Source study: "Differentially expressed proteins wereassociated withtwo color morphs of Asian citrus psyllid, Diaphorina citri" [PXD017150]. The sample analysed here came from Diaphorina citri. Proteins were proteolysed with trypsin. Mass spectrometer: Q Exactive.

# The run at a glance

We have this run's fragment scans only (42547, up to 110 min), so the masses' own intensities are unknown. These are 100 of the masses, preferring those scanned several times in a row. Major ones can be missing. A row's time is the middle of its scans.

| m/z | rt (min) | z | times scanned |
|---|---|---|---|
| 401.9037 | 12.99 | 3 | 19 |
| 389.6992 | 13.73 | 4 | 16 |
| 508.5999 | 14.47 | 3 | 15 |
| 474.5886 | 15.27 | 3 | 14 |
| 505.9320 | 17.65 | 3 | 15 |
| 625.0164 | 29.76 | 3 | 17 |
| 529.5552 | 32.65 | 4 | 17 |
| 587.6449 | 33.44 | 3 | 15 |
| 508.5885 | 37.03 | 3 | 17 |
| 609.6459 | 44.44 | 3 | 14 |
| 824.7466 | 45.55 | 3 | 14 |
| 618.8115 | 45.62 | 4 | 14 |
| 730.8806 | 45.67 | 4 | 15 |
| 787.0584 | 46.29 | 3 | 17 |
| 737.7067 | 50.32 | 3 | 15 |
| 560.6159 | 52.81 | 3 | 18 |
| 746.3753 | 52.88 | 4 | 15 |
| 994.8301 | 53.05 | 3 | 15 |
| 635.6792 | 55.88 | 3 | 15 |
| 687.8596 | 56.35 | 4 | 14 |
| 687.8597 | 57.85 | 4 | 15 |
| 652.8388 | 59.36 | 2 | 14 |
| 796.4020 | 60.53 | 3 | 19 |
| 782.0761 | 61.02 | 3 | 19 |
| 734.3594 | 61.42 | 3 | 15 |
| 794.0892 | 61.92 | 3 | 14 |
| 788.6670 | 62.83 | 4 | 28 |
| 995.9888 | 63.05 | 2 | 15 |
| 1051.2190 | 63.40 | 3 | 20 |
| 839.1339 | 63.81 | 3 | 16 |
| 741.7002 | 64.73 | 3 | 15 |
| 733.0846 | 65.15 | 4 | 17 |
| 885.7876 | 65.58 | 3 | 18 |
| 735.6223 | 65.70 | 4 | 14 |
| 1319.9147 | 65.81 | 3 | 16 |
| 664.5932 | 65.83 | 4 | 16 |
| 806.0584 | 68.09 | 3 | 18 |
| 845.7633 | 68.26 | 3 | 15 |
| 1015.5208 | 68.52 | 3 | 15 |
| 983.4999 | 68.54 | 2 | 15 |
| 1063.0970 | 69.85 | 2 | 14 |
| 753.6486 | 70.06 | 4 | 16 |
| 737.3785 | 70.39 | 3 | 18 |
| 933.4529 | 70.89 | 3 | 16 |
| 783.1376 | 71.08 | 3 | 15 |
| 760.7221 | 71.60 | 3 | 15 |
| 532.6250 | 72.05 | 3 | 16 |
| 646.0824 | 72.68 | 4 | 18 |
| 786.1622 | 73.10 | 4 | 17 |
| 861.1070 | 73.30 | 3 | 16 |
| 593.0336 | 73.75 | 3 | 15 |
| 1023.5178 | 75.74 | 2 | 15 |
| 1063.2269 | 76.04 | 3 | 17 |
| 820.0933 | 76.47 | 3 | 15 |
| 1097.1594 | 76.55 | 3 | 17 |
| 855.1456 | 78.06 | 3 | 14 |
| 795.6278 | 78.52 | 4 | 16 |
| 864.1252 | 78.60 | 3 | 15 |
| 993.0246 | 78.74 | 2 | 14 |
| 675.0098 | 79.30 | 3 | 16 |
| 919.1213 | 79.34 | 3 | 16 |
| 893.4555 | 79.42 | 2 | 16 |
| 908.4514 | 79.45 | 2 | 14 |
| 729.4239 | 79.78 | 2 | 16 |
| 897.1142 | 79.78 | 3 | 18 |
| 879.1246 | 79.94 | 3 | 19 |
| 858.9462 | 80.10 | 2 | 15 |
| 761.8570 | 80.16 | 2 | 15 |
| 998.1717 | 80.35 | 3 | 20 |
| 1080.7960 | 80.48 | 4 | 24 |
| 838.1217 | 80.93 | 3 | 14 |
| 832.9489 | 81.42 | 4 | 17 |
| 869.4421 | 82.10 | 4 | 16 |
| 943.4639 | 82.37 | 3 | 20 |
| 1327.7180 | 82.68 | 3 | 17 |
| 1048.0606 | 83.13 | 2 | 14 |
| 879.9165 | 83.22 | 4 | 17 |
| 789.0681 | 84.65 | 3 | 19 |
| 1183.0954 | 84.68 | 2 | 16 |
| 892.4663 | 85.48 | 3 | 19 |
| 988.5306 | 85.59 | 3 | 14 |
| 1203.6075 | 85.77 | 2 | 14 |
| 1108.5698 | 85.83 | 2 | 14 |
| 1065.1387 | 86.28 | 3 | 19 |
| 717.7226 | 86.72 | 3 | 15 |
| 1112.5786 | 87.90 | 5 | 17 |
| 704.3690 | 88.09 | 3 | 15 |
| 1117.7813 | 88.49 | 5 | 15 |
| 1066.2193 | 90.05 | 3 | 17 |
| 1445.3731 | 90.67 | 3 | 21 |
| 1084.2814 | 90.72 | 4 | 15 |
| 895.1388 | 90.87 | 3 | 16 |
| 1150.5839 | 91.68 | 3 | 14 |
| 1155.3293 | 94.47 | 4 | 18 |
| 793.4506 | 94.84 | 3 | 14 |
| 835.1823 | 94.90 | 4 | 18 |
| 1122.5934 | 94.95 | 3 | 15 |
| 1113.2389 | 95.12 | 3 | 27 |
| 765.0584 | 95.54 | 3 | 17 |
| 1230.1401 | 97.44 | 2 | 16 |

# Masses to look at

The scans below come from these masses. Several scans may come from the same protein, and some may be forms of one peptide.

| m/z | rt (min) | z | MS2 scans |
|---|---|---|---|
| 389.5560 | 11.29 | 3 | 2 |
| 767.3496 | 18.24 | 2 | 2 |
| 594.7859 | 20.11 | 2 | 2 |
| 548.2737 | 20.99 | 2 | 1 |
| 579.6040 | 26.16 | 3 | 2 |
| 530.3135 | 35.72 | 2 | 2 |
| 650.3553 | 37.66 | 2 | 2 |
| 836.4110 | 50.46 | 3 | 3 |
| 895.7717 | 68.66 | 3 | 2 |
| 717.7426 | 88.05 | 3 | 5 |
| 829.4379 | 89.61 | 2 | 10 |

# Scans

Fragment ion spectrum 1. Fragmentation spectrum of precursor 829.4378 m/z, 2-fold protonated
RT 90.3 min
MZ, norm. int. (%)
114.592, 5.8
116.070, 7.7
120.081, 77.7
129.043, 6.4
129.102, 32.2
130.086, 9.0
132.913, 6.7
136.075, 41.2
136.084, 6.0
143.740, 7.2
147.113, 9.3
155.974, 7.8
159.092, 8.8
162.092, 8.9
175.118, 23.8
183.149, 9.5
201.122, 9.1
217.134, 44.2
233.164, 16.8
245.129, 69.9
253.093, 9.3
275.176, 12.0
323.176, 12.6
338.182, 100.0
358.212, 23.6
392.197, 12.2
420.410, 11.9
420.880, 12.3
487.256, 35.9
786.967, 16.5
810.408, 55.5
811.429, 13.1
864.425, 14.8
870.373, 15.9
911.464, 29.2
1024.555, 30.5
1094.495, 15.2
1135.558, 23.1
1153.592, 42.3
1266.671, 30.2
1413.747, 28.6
Leading candidate: FPFLELTPLFDYR
How sure: secure, 99%
Peak assignments: 120.081 (imm(F)); 136.075 (imm(Y)); 175.118 (y1+); 217.134 (a2+); 245.129 (b2+); 338.182 (y2+); 358.212 (PFL internal); 392.197 (b3+); 487.256 (PFLE internal); 810.408 (y6+); 911.464 (y7+); 1024.555 (y8+); 1153.592 (y9+); 1266.671 (y10+); 1413.747 (y11+)

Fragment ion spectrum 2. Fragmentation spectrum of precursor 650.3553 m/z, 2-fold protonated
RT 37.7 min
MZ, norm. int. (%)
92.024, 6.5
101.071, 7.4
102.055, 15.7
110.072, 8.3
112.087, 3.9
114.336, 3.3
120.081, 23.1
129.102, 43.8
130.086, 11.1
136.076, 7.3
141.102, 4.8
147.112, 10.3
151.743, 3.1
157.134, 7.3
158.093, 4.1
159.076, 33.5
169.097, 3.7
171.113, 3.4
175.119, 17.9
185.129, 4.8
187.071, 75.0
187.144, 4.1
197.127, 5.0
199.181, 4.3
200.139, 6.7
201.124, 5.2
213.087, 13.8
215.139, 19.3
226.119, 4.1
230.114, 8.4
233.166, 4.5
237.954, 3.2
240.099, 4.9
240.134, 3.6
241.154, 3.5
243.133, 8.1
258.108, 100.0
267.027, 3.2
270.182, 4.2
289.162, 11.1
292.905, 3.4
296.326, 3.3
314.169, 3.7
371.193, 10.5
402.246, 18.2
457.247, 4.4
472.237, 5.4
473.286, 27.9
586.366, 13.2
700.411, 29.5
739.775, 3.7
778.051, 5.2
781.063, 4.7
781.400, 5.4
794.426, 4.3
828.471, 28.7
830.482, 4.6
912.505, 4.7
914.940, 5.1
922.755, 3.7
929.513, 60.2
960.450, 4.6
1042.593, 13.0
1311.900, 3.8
Leading candidate: DAALTQNLALNR
How sure: secure, 99%
Peak assignments: 101.071 (imm(Q)); 112.087 (imm(R-NH3)); 157.134 (AL-CO internal); 158.093 (y1-NH3+); 159.076 (a2+); 175.119 (y1+); 185.129 (AL internal); 187.071 (b2+); 187.144 (LT-CO internal); 197.127 (LT-H2O internal); 215.139 (LT internal); 230.114 (a3+); 240.099 (b3-H2O+); 258.108 (b3+); 289.162 (y2+); 371.193 (b4+); 402.246 (y3+); 472.237 (b5+); 473.286 (y4+); 586.366 (y5+); 700.411 (y6+); 828.471 (y7+); 929.513 (y8+); 1042.593 (y9+)

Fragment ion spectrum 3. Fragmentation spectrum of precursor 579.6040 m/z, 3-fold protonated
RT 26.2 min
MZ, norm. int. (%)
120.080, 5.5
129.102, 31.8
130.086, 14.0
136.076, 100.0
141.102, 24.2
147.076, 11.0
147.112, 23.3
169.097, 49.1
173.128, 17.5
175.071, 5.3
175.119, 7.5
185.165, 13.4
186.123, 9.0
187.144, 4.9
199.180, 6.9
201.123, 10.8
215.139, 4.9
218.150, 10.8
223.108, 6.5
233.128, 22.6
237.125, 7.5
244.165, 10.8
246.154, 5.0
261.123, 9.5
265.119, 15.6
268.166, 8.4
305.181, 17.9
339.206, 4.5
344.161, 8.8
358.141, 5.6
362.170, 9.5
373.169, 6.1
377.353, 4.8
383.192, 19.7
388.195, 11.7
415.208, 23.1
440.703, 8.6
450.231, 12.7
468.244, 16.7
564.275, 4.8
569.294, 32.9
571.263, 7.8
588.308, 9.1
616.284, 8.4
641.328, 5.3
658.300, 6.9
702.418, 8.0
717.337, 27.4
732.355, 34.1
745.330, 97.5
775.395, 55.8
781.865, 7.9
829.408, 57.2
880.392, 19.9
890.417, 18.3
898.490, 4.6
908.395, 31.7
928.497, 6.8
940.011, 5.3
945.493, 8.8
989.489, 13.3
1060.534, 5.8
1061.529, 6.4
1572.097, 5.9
Leading candidate: SSGRPMEYPYTYSAK
How sure: secure, 99%
Peak assignments: 129.102 (y1-H2O+); 130.086 (y1-NH3+); 136.076 (imm(Y)); 147.076 (a2+); 147.112 (y1+); 175.071 (b2+); 201.123 (y2-NH3+); 218.150 (y2+); 233.128 (YP-CO internal); 237.125 (YT-CO internal); 261.123 (YP internal); 265.119 (YT internal); 305.181 (y3+); 344.161 (PYT-H2O internal); 358.141 (PME internal); 362.170 (PYT internal); 373.169 (b7++); 388.195 (b4+); 415.208 (y7++); 450.231 (y4-H2O+); 468.244 (y4+); 569.294 (y5+); 616.284 (b6+); 717.337 (a7+); 732.355 (y6+); 745.330 (b7+); 781.865 (y13++); 829.408 (y7+); 880.392 (a8+); 908.395 (b8+)

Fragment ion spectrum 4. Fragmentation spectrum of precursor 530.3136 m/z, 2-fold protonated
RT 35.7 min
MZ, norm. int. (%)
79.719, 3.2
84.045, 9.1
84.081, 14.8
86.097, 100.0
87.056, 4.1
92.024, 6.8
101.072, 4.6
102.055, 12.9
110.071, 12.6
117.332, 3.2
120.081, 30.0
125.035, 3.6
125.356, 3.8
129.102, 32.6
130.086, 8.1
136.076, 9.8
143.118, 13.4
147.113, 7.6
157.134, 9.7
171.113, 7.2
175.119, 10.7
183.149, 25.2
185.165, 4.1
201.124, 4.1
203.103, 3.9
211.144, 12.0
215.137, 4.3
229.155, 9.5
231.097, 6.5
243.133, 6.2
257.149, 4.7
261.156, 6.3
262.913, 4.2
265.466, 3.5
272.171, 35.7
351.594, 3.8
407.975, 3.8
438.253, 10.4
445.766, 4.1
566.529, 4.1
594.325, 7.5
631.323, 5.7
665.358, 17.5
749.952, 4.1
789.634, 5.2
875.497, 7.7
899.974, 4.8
Leading candidate: LAPLAYGINK
How sure: secure, 98%
Peak assignments: 84.081 (imm(K-NH3)); 86.097 (imm(L/I)); 87.056 (imm(N)); 129.102 (y1-H2O+); 130.086 (y1-NH3+); 136.076 (imm(Y)); 147.113 (y1+); 157.134 (a2+); 261.156 (y2+); 438.253 (y8++); 594.325 (y5+); 665.358 (y6+); 875.497 (y8+)

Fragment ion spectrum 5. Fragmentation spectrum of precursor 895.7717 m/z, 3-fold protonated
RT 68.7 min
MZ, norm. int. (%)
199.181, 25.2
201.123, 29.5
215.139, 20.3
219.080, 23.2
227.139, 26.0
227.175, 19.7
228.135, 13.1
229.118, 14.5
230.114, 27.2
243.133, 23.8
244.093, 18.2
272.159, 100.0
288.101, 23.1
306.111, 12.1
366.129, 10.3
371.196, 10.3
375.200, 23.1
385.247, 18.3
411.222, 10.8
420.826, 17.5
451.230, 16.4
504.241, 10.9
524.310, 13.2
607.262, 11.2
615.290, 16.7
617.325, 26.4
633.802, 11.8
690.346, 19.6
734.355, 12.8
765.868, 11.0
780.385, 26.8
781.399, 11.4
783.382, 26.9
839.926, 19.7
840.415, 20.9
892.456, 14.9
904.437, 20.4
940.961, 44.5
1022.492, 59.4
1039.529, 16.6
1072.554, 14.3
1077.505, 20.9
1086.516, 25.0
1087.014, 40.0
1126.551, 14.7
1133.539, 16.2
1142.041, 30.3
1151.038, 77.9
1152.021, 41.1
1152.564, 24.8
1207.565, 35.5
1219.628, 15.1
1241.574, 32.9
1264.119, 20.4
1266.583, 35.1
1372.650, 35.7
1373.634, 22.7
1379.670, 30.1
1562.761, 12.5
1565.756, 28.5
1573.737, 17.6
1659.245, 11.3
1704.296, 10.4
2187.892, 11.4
Leading candidate: SALLEQYSDIWLDKQDYLEAER
How sure: secure, 99%
Peak assignments: 199.181 (LL-CO internal); 201.123 (DI-CO internal); 215.139 (LE-CO internal); 227.175 (LL internal); 229.118 (DI internal); 243.133 (LE internal); 244.093 (QD internal); 272.159 (b3+); 366.129 (YSD internal); 375.200 (y3+); 385.247 (b4+); 504.241 (y4+); 617.325 (y5+); 633.802 (y10++); 690.346 (y11++); 780.385 (y6+); 783.382 (y12++); 839.926 (y13++); 892.456 (b8+); 940.961 (y15++); 1022.492 (y16++); 1077.505 (y17-H2O++); 1086.516 (y17++); 1087.014 (y17++ M+1); 1133.539 (y9-H2O+); 1142.041 (y18-H2O++); 1151.038 (y18++); 1207.565 (y19++); 1264.119 (y20++); 1266.583 (y10+); 1379.670 (y11+); 1565.756 (y12+)

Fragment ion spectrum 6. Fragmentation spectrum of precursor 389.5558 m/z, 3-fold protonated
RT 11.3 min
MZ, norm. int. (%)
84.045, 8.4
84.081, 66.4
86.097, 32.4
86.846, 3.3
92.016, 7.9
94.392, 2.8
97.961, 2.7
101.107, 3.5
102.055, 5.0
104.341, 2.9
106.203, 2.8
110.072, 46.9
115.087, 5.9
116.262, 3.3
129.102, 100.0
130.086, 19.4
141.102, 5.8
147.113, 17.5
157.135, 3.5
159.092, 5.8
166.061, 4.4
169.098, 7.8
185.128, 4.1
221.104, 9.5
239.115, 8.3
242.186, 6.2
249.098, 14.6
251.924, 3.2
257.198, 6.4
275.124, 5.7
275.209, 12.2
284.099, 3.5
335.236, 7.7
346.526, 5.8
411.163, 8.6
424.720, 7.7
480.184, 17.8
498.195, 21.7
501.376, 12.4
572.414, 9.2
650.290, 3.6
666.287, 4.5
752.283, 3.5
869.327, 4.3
Leading candidate: HTGDSPALLKK
How sure: secure, 99%
Peak assignments: 84.081 (imm(K-NH3)); 86.097 (imm(L/I)); 101.107 (imm(K)); 110.072 (imm(H)); 129.102 (y1-H2O+); 130.086 (y1-NH3+); 141.102 (PA-CO internal); 147.113 (y1+); 157.135 (AL-CO internal); 169.098 (PA internal); 185.128 (AL internal); 221.104 (b2-H2O+); 239.115 (b2+); 242.186 (LK internal); 257.198 (y2-H2O+); 275.209 (y2+); 335.236 (y6++); 411.163 (b4+); 480.184 (b5-H2O+); 498.195 (b5+); 501.376 (y4+); 572.414 (y5+); 666.287 (b7+)

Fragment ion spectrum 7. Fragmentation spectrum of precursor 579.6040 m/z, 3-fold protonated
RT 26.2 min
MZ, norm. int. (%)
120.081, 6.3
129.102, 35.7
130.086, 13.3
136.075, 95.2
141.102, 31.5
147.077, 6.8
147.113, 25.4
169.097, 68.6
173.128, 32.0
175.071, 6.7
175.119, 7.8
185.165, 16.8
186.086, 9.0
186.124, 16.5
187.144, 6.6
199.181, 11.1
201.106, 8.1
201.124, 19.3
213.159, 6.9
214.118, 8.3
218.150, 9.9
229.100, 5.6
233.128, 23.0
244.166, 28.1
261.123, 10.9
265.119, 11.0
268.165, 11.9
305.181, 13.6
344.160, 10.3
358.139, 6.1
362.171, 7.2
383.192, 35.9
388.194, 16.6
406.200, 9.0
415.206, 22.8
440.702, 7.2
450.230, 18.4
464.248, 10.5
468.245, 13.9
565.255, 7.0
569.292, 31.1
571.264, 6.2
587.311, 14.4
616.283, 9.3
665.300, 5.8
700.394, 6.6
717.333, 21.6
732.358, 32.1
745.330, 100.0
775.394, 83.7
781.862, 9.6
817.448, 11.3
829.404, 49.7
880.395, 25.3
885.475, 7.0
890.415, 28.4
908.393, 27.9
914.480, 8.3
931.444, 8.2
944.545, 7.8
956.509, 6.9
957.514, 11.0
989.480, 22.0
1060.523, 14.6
The same precursor as scan 3 and at about the same time. Shared peaks include that scan's y2+, y3+, y4+, y5+, y6+, y7+, y7++ and y13++.
Leading candidate: SSGRPMEYPYTYSAK
How sure: secure, 99%
Peak assignments: 129.102 (y1-H2O+); 130.086 (y1-NH3+); 136.075 (imm(Y)); 147.077 (a2+); 147.113 (y1+); 175.071 (b2+); 186.086 (b4-NH3++); 201.106 (PM-CO internal); 201.124 (y2-NH3+); 218.150 (y2+); 229.100 (PM internal); 233.128 (YP-CO internal); 261.123 (YP internal); 265.119 (YT internal); 305.181 (y3+); 344.160 (PYT-H2O internal); 362.171 (PYT internal); 388.194 (b4+); 406.200 (y7-H2O++); 415.206 (y7++); 450.230 (y4-H2O+); 468.245 (y4+); 569.292 (y5+); 616.283 (b6+); 717.333 (a7+); 732.358 (y6+); 745.330 (b7+); 781.862 (y13++); 829.404 (y7+); 880.395 (a8+); 908.393 (b8+)

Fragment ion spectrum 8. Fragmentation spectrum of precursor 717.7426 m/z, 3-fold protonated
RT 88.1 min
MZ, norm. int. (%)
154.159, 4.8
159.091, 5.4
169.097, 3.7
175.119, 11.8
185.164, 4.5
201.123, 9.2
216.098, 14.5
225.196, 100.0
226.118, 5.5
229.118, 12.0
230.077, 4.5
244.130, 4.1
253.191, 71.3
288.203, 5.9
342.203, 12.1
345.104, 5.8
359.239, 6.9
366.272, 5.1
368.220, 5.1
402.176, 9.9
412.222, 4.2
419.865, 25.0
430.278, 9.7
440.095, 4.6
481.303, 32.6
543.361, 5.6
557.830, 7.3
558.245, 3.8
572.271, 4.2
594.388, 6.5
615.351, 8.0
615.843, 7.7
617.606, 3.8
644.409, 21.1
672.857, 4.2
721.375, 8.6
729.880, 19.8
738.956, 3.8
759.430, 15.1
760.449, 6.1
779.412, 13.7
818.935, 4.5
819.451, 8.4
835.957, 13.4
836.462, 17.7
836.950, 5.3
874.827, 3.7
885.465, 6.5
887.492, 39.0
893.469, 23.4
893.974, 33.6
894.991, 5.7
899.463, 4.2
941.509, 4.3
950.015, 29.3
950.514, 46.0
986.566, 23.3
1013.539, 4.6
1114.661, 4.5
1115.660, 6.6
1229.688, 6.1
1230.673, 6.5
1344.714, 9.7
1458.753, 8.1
Leading candidate: unassigned

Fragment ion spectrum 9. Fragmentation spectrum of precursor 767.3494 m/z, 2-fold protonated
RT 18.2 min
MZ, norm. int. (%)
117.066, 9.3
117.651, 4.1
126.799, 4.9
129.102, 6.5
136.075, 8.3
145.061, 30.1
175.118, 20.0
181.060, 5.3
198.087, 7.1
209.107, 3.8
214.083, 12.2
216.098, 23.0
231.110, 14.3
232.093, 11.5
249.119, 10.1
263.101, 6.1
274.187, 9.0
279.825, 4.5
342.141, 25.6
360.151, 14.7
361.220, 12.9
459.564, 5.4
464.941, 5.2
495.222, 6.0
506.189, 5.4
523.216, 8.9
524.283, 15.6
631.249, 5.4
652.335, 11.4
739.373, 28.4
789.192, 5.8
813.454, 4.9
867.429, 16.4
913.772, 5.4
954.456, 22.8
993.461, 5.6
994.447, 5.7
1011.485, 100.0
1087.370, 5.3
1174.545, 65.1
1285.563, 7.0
Leading candidate: SGSQYGSQSQYSVR
How sure: secure, 99%
Peak assignments: 117.066 (a2+); 136.075 (imm(Y)); 145.061 (b2+); 175.118 (y1+); 198.087 (SQ-H2O internal); 214.083 (b3-H2O+); 216.098 (SQ internal); 232.093 (b3+); 274.187 (y2+); 342.141 (b4-H2O+); 360.151 (b4+); 361.220 (y3+); 495.222 (a5+); 506.189 (b5-NH3+); 523.216 (b5+); 524.283 (y4+); 652.335 (y5+); 739.373 (y6+); 867.429 (y7+); 954.456 (y8+); 1011.485 (y9+); 1174.545 (y10+)

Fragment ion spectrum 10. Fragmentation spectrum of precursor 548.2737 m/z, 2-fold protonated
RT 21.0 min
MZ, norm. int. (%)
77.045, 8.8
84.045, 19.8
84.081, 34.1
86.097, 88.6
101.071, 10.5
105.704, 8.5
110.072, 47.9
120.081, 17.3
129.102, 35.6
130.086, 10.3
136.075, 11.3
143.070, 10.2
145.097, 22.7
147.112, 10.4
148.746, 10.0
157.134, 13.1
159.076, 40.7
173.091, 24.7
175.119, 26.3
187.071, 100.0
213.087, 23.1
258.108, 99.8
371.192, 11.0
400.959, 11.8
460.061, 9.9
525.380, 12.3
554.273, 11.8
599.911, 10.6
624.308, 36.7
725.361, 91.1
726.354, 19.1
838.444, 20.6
Leading candidate: DAAITSGYAAR
How sure: secure, 99%
Peak assignments: 86.097 (imm(L/I)); 136.075 (imm(Y)); 159.076 (a2+); 175.119 (y1+); 187.071 (b2+); 258.108 (b3+); 371.192 (b4+); 624.308 (y6+); 725.361 (y7+); 838.444 (y8+)

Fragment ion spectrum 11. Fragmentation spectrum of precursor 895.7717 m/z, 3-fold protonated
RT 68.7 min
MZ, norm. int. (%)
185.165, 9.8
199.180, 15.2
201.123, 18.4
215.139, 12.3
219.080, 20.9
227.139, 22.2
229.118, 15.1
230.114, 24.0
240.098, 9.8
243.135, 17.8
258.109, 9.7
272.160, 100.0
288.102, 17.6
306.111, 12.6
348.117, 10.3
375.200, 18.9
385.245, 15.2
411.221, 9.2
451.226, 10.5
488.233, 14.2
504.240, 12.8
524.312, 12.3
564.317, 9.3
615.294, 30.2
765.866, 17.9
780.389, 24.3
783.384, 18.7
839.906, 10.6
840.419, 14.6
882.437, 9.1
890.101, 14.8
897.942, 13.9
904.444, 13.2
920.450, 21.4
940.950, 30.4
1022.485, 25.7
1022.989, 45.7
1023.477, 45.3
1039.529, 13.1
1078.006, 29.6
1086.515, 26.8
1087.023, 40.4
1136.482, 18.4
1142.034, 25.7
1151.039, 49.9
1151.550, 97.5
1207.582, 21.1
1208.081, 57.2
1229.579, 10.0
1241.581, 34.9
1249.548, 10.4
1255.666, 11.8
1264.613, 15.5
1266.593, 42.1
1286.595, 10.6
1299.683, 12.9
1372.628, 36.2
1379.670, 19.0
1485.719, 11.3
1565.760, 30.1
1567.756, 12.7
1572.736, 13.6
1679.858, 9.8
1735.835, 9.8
Same precursor as scan 5 and at about the same time. Shared peaks include that scan's y11+, y12+, y12++, y15++, y16++, y17++, y18++ and y19++.
Leading candidate: SALLEQYSDIWLDKQDYLEAER
How sure: secure, 98%
Peak assignments: 201.123 (DI-CO internal); 215.139 (LE-CO internal); 229.118 (DI internal); 230.114 (EQ-CO internal); 240.098 (EQ-H2O internal); 243.135 (LE internal); 258.109 (EQ internal); 272.160 (b3+); 375.200 (y3+); 385.245 (b4+); 504.240 (y4+); 780.389 (y6+); 783.384 (y12++); 890.101 (p-NH3+++); 940.950 (y15++); 1022.485 (y16++); 1022.989 (y16++ M+1); 1023.477 (y8+); 1078.006 (y17-NH3++); 1086.515 (y17++); 1087.023 (y17++ M+1); 1142.034 (y18-H2O++); 1151.039 (y18++); 1151.550 (y18++ M+1); 1207.582 (y19++); 1208.081 (y19++ M+1); 1266.593 (y10+); 1379.670 (y11+); 1565.760 (y12+)

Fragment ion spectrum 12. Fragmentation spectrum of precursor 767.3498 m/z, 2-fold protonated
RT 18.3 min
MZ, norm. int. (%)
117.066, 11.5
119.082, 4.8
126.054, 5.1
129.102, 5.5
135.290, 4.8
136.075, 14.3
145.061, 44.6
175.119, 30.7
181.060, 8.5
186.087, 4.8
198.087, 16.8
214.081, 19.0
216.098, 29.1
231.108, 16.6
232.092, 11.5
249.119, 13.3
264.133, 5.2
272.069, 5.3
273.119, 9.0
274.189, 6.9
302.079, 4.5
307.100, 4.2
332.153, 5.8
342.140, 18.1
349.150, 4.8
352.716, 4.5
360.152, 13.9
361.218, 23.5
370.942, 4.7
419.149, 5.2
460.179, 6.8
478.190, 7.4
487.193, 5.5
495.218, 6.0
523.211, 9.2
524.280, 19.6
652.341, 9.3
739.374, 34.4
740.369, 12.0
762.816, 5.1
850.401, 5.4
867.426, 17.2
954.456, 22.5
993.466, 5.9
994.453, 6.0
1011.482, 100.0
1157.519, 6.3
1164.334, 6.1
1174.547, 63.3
Same precursor as scan 9 and at about the same time. Recurring here: that scan's y3+, y4+, y5+, y6+, y7+, y8+, y9+ and y10+.
Leading candidate: SGSQYGSQSQYSVR
How sure: secure, 99%
Peak assignments: 117.066 (a2+); 136.075 (imm(Y)); 145.061 (b2+); 175.119 (y1+); 198.087 (SQ-H2O internal); 214.081 (b3-H2O+); 216.098 (SQ internal); 232.092 (b3+); 273.119 (GSQ internal); 274.189 (y2+); 342.140 (b4-H2O+); 349.150 (QYG internal); 360.152 (b4+); 361.218 (y3+); 495.218 (a5+); 523.211 (b5+); 524.280 (y4+); 652.341 (y5+); 739.374 (y6+); 850.401 (y7-NH3+); 867.426 (y7+); 954.456 (y8+); 993.466 (y9-H2O+); 994.453 (y9-NH3+); 1011.482 (y9+); 1157.519 (y10-NH3+); 1174.547 (y10+)

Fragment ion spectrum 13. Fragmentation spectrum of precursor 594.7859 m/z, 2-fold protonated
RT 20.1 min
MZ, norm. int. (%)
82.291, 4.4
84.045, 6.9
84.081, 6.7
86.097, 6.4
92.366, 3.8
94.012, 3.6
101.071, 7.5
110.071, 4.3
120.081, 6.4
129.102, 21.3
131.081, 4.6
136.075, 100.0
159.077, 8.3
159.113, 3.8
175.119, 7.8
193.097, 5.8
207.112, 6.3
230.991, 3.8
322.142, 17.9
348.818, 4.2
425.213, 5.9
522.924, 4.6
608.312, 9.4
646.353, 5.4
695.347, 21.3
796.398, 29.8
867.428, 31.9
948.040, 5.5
Leading candidate: TGYATSGGYGVR
How sure: secure, 99%
Peak assignments: 131.081 (a2+); 136.075 (imm(Y)); 159.077 (b2+); 175.119 (y1+); 322.142 (b3+); 425.213 (y9-H2O++); 608.312 (y6+); 695.347 (y7+); 796.398 (y8+); 867.428 (y9+)

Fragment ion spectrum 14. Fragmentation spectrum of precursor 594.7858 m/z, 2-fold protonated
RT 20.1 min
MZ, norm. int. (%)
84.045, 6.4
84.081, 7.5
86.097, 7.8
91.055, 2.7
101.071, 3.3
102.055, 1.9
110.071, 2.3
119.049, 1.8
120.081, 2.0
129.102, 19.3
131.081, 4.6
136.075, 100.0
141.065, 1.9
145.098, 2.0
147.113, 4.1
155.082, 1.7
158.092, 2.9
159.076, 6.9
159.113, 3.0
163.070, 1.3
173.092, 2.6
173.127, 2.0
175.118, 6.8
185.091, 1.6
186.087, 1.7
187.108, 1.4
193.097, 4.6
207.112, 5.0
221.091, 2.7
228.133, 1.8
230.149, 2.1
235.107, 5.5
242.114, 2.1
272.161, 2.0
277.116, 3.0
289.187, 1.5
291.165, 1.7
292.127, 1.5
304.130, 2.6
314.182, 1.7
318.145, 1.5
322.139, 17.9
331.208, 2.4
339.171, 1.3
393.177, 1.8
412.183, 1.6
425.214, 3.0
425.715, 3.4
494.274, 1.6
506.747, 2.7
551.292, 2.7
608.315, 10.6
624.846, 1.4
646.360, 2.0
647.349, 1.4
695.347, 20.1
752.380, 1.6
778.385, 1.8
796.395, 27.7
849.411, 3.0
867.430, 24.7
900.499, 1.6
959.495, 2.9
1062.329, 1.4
Same precursor as scan 13 and at about the same time. Shared peaks include that scan's b2+, b3+, y1+, y6+, y7+, y8+ and y9+.
Leading candidate: TGYATSGGYGVR
How sure: secure, 99%
Peak assignments: 131.081 (a2+); 136.075 (imm(Y)); 141.065 (b2-H2O+); 145.098 (AT-CO internal); 155.082 (AT-H2O internal); 158.092 (y1-NH3+); 159.076 (b2+); 173.092 (AT internal); 175.118 (y1+); 193.097 (GY-CO internal); 207.112 (YA-CO internal); 221.091 (GY internal); 235.107 (YA internal); 292.127 (GYA internal); 304.130 (b3-H2O+); 314.182 (y3-NH3+); 322.139 (b3+); 331.208 (y3+); 339.171 (y7-H2O++); 393.177 (b4+); 425.214 (y9-H2O++); 494.274 (y4+); 506.747 (y10-H2O++); 551.292 (y5+); 608.315 (y6+); 695.347 (y7+); 778.385 (y8-H2O+); 796.395 (y8+); 867.430 (y9+)

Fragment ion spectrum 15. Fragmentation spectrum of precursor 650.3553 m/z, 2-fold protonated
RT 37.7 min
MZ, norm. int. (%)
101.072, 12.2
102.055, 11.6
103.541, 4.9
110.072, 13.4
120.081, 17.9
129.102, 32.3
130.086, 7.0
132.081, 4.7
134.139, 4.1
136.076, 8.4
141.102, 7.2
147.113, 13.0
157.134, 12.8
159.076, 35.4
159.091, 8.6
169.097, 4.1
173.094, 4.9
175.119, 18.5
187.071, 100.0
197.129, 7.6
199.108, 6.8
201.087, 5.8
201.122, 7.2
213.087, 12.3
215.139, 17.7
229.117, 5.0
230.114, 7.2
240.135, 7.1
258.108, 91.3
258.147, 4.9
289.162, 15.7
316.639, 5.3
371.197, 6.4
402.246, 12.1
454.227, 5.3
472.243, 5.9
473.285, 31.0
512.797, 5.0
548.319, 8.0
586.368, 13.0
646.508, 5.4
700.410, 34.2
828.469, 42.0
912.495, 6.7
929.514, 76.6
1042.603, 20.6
Same precursor as scan 2 and at about the same time. Shared peaks include scan 2's y2+, y3+, y4+, y5+, y6+, y7+, y8+ and y9+.
Leading candidate: DAALTQNLALNR
How sure: secure, 99%
Peak assignments: 101.072 (imm(Q)); 159.076 (a2+); 175.119 (y1+); 187.071 (b2+); 197.129 (LT-H2O internal); 215.139 (LT internal); 230.114 (a3+); 258.108 (b3+); 289.162 (y2+); 371.197 (b4+); 402.246 (y3+); 454.227 (b5-H2O+); 472.243 (b5+); 473.285 (y4+); 512.797 (y9-H2O++); 548.319 (y10-H2O++); 586.368 (y5+); 700.410 (y6+); 828.469 (y7+); 912.495 (y8-NH3+); 929.514 (y8+); 1042.603 (y9+)

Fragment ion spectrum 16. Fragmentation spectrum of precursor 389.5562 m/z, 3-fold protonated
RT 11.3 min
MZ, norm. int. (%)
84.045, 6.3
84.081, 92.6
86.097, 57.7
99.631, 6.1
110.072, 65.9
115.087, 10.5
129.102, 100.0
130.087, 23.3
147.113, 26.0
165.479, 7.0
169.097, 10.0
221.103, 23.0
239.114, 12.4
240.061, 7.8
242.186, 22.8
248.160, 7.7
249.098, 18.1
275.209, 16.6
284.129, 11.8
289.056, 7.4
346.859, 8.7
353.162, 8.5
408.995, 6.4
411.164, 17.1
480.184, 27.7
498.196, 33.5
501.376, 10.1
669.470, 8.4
The same precursor as scan 6 and at about the same time. The peaks in common include that scan's b2+, b4+, b5+, y1+, y2+ and y4+.
Leading candidate: HTGDSPALLKK
How sure: secure, 99%
Peak assignments: 84.081 (imm(K-NH3)); 86.097 (imm(L/I)); 110.072 (imm(H)); 129.102 (y1-H2O+); 130.087 (y1-NH3+); 147.113 (y1+); 169.097 (PA internal); 221.103 (b2-H2O+); 239.114 (b2+); 242.186 (LK internal); 275.209 (y2+); 411.164 (b4+); 480.184 (b5-H2O+); 498.196 (b5+); 501.376 (y4+); 669.470 (y6+)

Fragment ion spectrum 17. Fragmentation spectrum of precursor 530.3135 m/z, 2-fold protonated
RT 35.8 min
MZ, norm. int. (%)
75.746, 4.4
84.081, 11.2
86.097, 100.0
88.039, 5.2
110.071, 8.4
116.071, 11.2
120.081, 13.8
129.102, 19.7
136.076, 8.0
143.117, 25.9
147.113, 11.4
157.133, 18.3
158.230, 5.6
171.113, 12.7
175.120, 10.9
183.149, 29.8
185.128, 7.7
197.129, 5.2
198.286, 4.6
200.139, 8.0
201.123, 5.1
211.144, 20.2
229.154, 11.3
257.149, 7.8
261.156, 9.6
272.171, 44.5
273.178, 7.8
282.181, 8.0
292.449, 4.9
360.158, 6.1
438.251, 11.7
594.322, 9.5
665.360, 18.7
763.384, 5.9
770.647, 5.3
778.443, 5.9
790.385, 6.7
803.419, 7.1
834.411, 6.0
The same precursor as scan 4 and at about the same time. Shared peaks include that scan's y1+, y2+, y5+, y6+ and y8++.
Leading candidate: LAPLAYGINK
How sure: secure, 99%
Peak assignments: 84.081 (imm(K-NH3)); 86.097 (imm(L/I)); 129.102 (y1-H2O+); 136.076 (imm(Y)); 147.113 (y1+); 157.133 (a2+); 185.128 (b2+); 261.156 (y2+); 282.181 (b3+); 438.251 (y8++); 594.322 (y5+); 665.360 (y6+); 778.443 (y7+)

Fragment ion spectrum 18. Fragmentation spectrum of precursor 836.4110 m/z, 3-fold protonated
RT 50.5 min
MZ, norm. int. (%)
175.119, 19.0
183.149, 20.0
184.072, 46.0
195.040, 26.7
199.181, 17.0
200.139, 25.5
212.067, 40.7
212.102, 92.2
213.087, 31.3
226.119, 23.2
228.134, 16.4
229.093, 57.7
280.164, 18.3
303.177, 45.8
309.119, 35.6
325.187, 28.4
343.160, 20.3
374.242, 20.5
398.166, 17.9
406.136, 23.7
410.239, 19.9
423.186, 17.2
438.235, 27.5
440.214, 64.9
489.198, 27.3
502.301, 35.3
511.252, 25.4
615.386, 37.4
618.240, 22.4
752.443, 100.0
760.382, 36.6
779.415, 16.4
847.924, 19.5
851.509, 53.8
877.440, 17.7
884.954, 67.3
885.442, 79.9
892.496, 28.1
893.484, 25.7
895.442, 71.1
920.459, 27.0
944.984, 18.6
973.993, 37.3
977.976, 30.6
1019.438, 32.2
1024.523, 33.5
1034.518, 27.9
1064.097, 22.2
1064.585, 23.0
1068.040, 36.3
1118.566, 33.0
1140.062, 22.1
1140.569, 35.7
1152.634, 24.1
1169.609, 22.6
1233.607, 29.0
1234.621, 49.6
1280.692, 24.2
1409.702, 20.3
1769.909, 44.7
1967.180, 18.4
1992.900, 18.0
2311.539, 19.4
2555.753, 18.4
Leading candidate: NNPNLDAPDFEENSVVHIQNLK
How sure: secure, 99%
Peak assignments: 212.067 (b2-NH3+); 229.093 (b2+); 309.119 (b3-NH3+); 325.187 (PNL internal); 343.160 (NLD internal); 374.242 (y3+); 440.214 (PNLD internal); 489.198 (PDFE internal); 502.301 (y4+); 511.252 (PNLDA internal); 615.386 (y5+); 618.240 (PDFEE internal); 752.443 (y6+); 760.382 (y20+++); 851.509 (y7+); 884.954 (y15++); 920.459 (y16++); 977.976 (y17++); 1034.518 (y18++); 1140.062 (y20++); 1140.569 (y20++ M+1); 1280.692 (y11+)

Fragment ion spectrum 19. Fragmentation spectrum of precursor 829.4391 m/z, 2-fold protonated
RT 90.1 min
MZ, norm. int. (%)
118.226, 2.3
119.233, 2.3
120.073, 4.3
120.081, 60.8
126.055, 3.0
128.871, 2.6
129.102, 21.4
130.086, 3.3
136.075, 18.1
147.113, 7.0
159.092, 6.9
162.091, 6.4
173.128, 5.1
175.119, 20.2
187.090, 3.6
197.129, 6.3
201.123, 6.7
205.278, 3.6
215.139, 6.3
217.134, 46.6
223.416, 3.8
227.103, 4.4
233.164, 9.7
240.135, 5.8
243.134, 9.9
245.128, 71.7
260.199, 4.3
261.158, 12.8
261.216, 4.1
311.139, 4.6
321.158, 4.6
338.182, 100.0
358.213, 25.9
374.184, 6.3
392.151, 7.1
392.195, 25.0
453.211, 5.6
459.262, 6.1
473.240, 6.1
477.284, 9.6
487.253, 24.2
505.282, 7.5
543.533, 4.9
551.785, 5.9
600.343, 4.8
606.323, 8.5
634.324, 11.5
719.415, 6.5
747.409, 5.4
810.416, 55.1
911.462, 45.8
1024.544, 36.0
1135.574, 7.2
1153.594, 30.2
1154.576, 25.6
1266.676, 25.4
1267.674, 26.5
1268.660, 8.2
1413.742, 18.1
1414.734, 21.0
The same precursor as scan 1 and at about the same time. Recurring here: scan 1's y1+, y2+, y6+, y7+, y8+, y9+, y10+ and y11+.
Leading candidate: FPFLELTPLFDYR
How sure: secure, 99%
Peak assignments: 120.081 (imm(F)); 136.075 (imm(Y)); 175.119 (y1+); 197.129 (LT-H2O internal); 215.139 (LT internal); 217.134 (a2+); 233.164 (FL-CO internal); 243.134 (LE internal); 245.128 (b2+); 261.158 (FL internal); 321.158 (y2-NH3+); 338.182 (y2+); 358.213 (PFL internal); 374.184 (b3-H2O+); 392.195 (b3+); 453.211 (y3+); 459.262 (TPLF internal); 473.240 (PLFD internal); 477.284 (a4+); 487.253 (PFLE internal); 505.282 (b4+); 600.343 (PFLEL internal); 634.324 (b5+); 719.415 (a6+); 747.409 (b6+); 810.416 (y6+); 911.462 (y7+); 1024.544 (y8+); 1135.574 (y9-H2O+); 1153.594 (y9+); 1266.676 (y10+); 1267.674 (y10+ M+1); 1413.742 (y11+); 1414.734 (y11+ M+1)

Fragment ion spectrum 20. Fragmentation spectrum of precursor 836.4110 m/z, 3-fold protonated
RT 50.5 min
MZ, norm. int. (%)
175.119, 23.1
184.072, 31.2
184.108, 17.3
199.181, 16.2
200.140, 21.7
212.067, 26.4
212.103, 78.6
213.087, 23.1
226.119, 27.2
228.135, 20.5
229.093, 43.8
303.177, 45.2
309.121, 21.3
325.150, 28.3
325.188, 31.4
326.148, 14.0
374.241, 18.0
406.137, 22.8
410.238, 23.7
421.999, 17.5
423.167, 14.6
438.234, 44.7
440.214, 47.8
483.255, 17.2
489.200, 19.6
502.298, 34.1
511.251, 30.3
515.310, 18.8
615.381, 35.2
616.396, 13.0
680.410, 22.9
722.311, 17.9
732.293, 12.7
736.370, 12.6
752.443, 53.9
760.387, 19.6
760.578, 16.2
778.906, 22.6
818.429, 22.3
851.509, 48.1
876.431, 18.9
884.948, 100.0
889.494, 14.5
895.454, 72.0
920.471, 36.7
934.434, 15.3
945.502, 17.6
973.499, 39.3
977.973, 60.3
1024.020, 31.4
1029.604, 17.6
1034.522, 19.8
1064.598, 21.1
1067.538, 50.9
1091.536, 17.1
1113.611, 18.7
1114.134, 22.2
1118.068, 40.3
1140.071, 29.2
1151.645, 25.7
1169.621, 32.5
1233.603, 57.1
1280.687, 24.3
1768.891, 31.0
Same precursor as scan 18 and at about the same time. Shared peaks include that scan's y7+, y11+, y15++, y16++, y17++, y18++, y20++ and y20+++.
Leading candidate: NNPNLDAPDFEENSVVHIQNLK
How sure: secure, 99%
Peak assignments: 212.067 (b2-NH3+); 229.093 (b2+); 309.121 (b3-NH3+); 325.188 (PNL internal); 326.148 (b3+); 374.241 (y3+); 423.167 (b4-NH3+); 440.214 (PNLD internal); 489.200 (PDFE internal); 502.298 (y4+); 511.251 (PNLDA internal); 615.381 (y5+); 722.311 (b7-NH3+); 752.443 (y6+); 760.387 (y20+++); 778.906 (y13++); 851.509 (y7+); 876.431 (y15-NH3++); 884.948 (y15++); 920.471 (y16++); 977.973 (y17++); 1034.522 (y18++); 1091.536 (y19++); 1140.071 (y20++); 1151.645 (y10+); 1280.687 (y11+); 1768.891 (y15+)

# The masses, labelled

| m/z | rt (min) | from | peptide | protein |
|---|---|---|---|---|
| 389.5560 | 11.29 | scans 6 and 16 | HTGDSPALLKK | Probable elongation factor 1-delta (A0A3Q0IZY7) |
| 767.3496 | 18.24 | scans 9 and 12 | SGSQYGSQSQYSVR | Probable ATP-dependent RNA helicase ddx17 (A0A3Q0JCT4) |
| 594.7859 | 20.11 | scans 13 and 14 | TGYATSGGYGVR | Probable ATP-dependent RNA helicase ddx17 (A0A3Q0JCT4) |
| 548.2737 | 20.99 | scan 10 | DAAITSGYAAR | Probable ATP-dependent RNA helicase ddx17 (A0A3Q0JCT4) |
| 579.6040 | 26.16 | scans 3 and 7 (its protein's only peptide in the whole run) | SSGRPMEYPYTYSAK | Uncharacterized protein LOC103511547 (A0A1S4EEK5) (rests on one peptide) |
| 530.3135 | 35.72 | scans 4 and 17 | LAPLAYGINK | Probable elongation factor 1-delta (A0A3Q0IZY7) |
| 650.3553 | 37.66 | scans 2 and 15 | DAALTQNLALNR | Probable ATP-dependent RNA helicase ddx17 (A0A3Q0JCT4) |
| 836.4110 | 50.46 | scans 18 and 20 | NNPNLDAPDFEENSVVHIQNLK | Estrogen sulfotransferase-like (A0A3Q0JAI4) |
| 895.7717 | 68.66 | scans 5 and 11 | SALLEQYSDIWLDKQDYLEAER | Probable elongation factor 1-delta (A0A3Q0IZY7) |
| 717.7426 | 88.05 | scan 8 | unknown | - |
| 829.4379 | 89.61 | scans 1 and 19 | FPFLELTPLFDYR | Estrogen sulfotransferase-like (A0A3Q0JAI4) |

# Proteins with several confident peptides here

- Scans 1, 18, 19 and 20: 2 peptides of Estrogen sulfotransferase-like (LOC103517636, A0A3Q0JAI4). These scans cover residues 95-129 of its 328 residues.
- Scans 2, 9, 10, 12, 13, 14 and 15: 4 peptides of Probable ATP-dependent RNA helicase ddx17 (LOC103516307, A0A3Q0JCT4). These scans cover residues 112-125, 230-241 and 289-311 of its 385 residues.
- Scans 4, 5, 6, 11, 16 and 17: 3 peptides of Probable elongation factor 1-delta (LOC103512639, A0A3Q0IZY7). These scans cover residues 4-25, 236-246 and 395-404 of its 443 residues.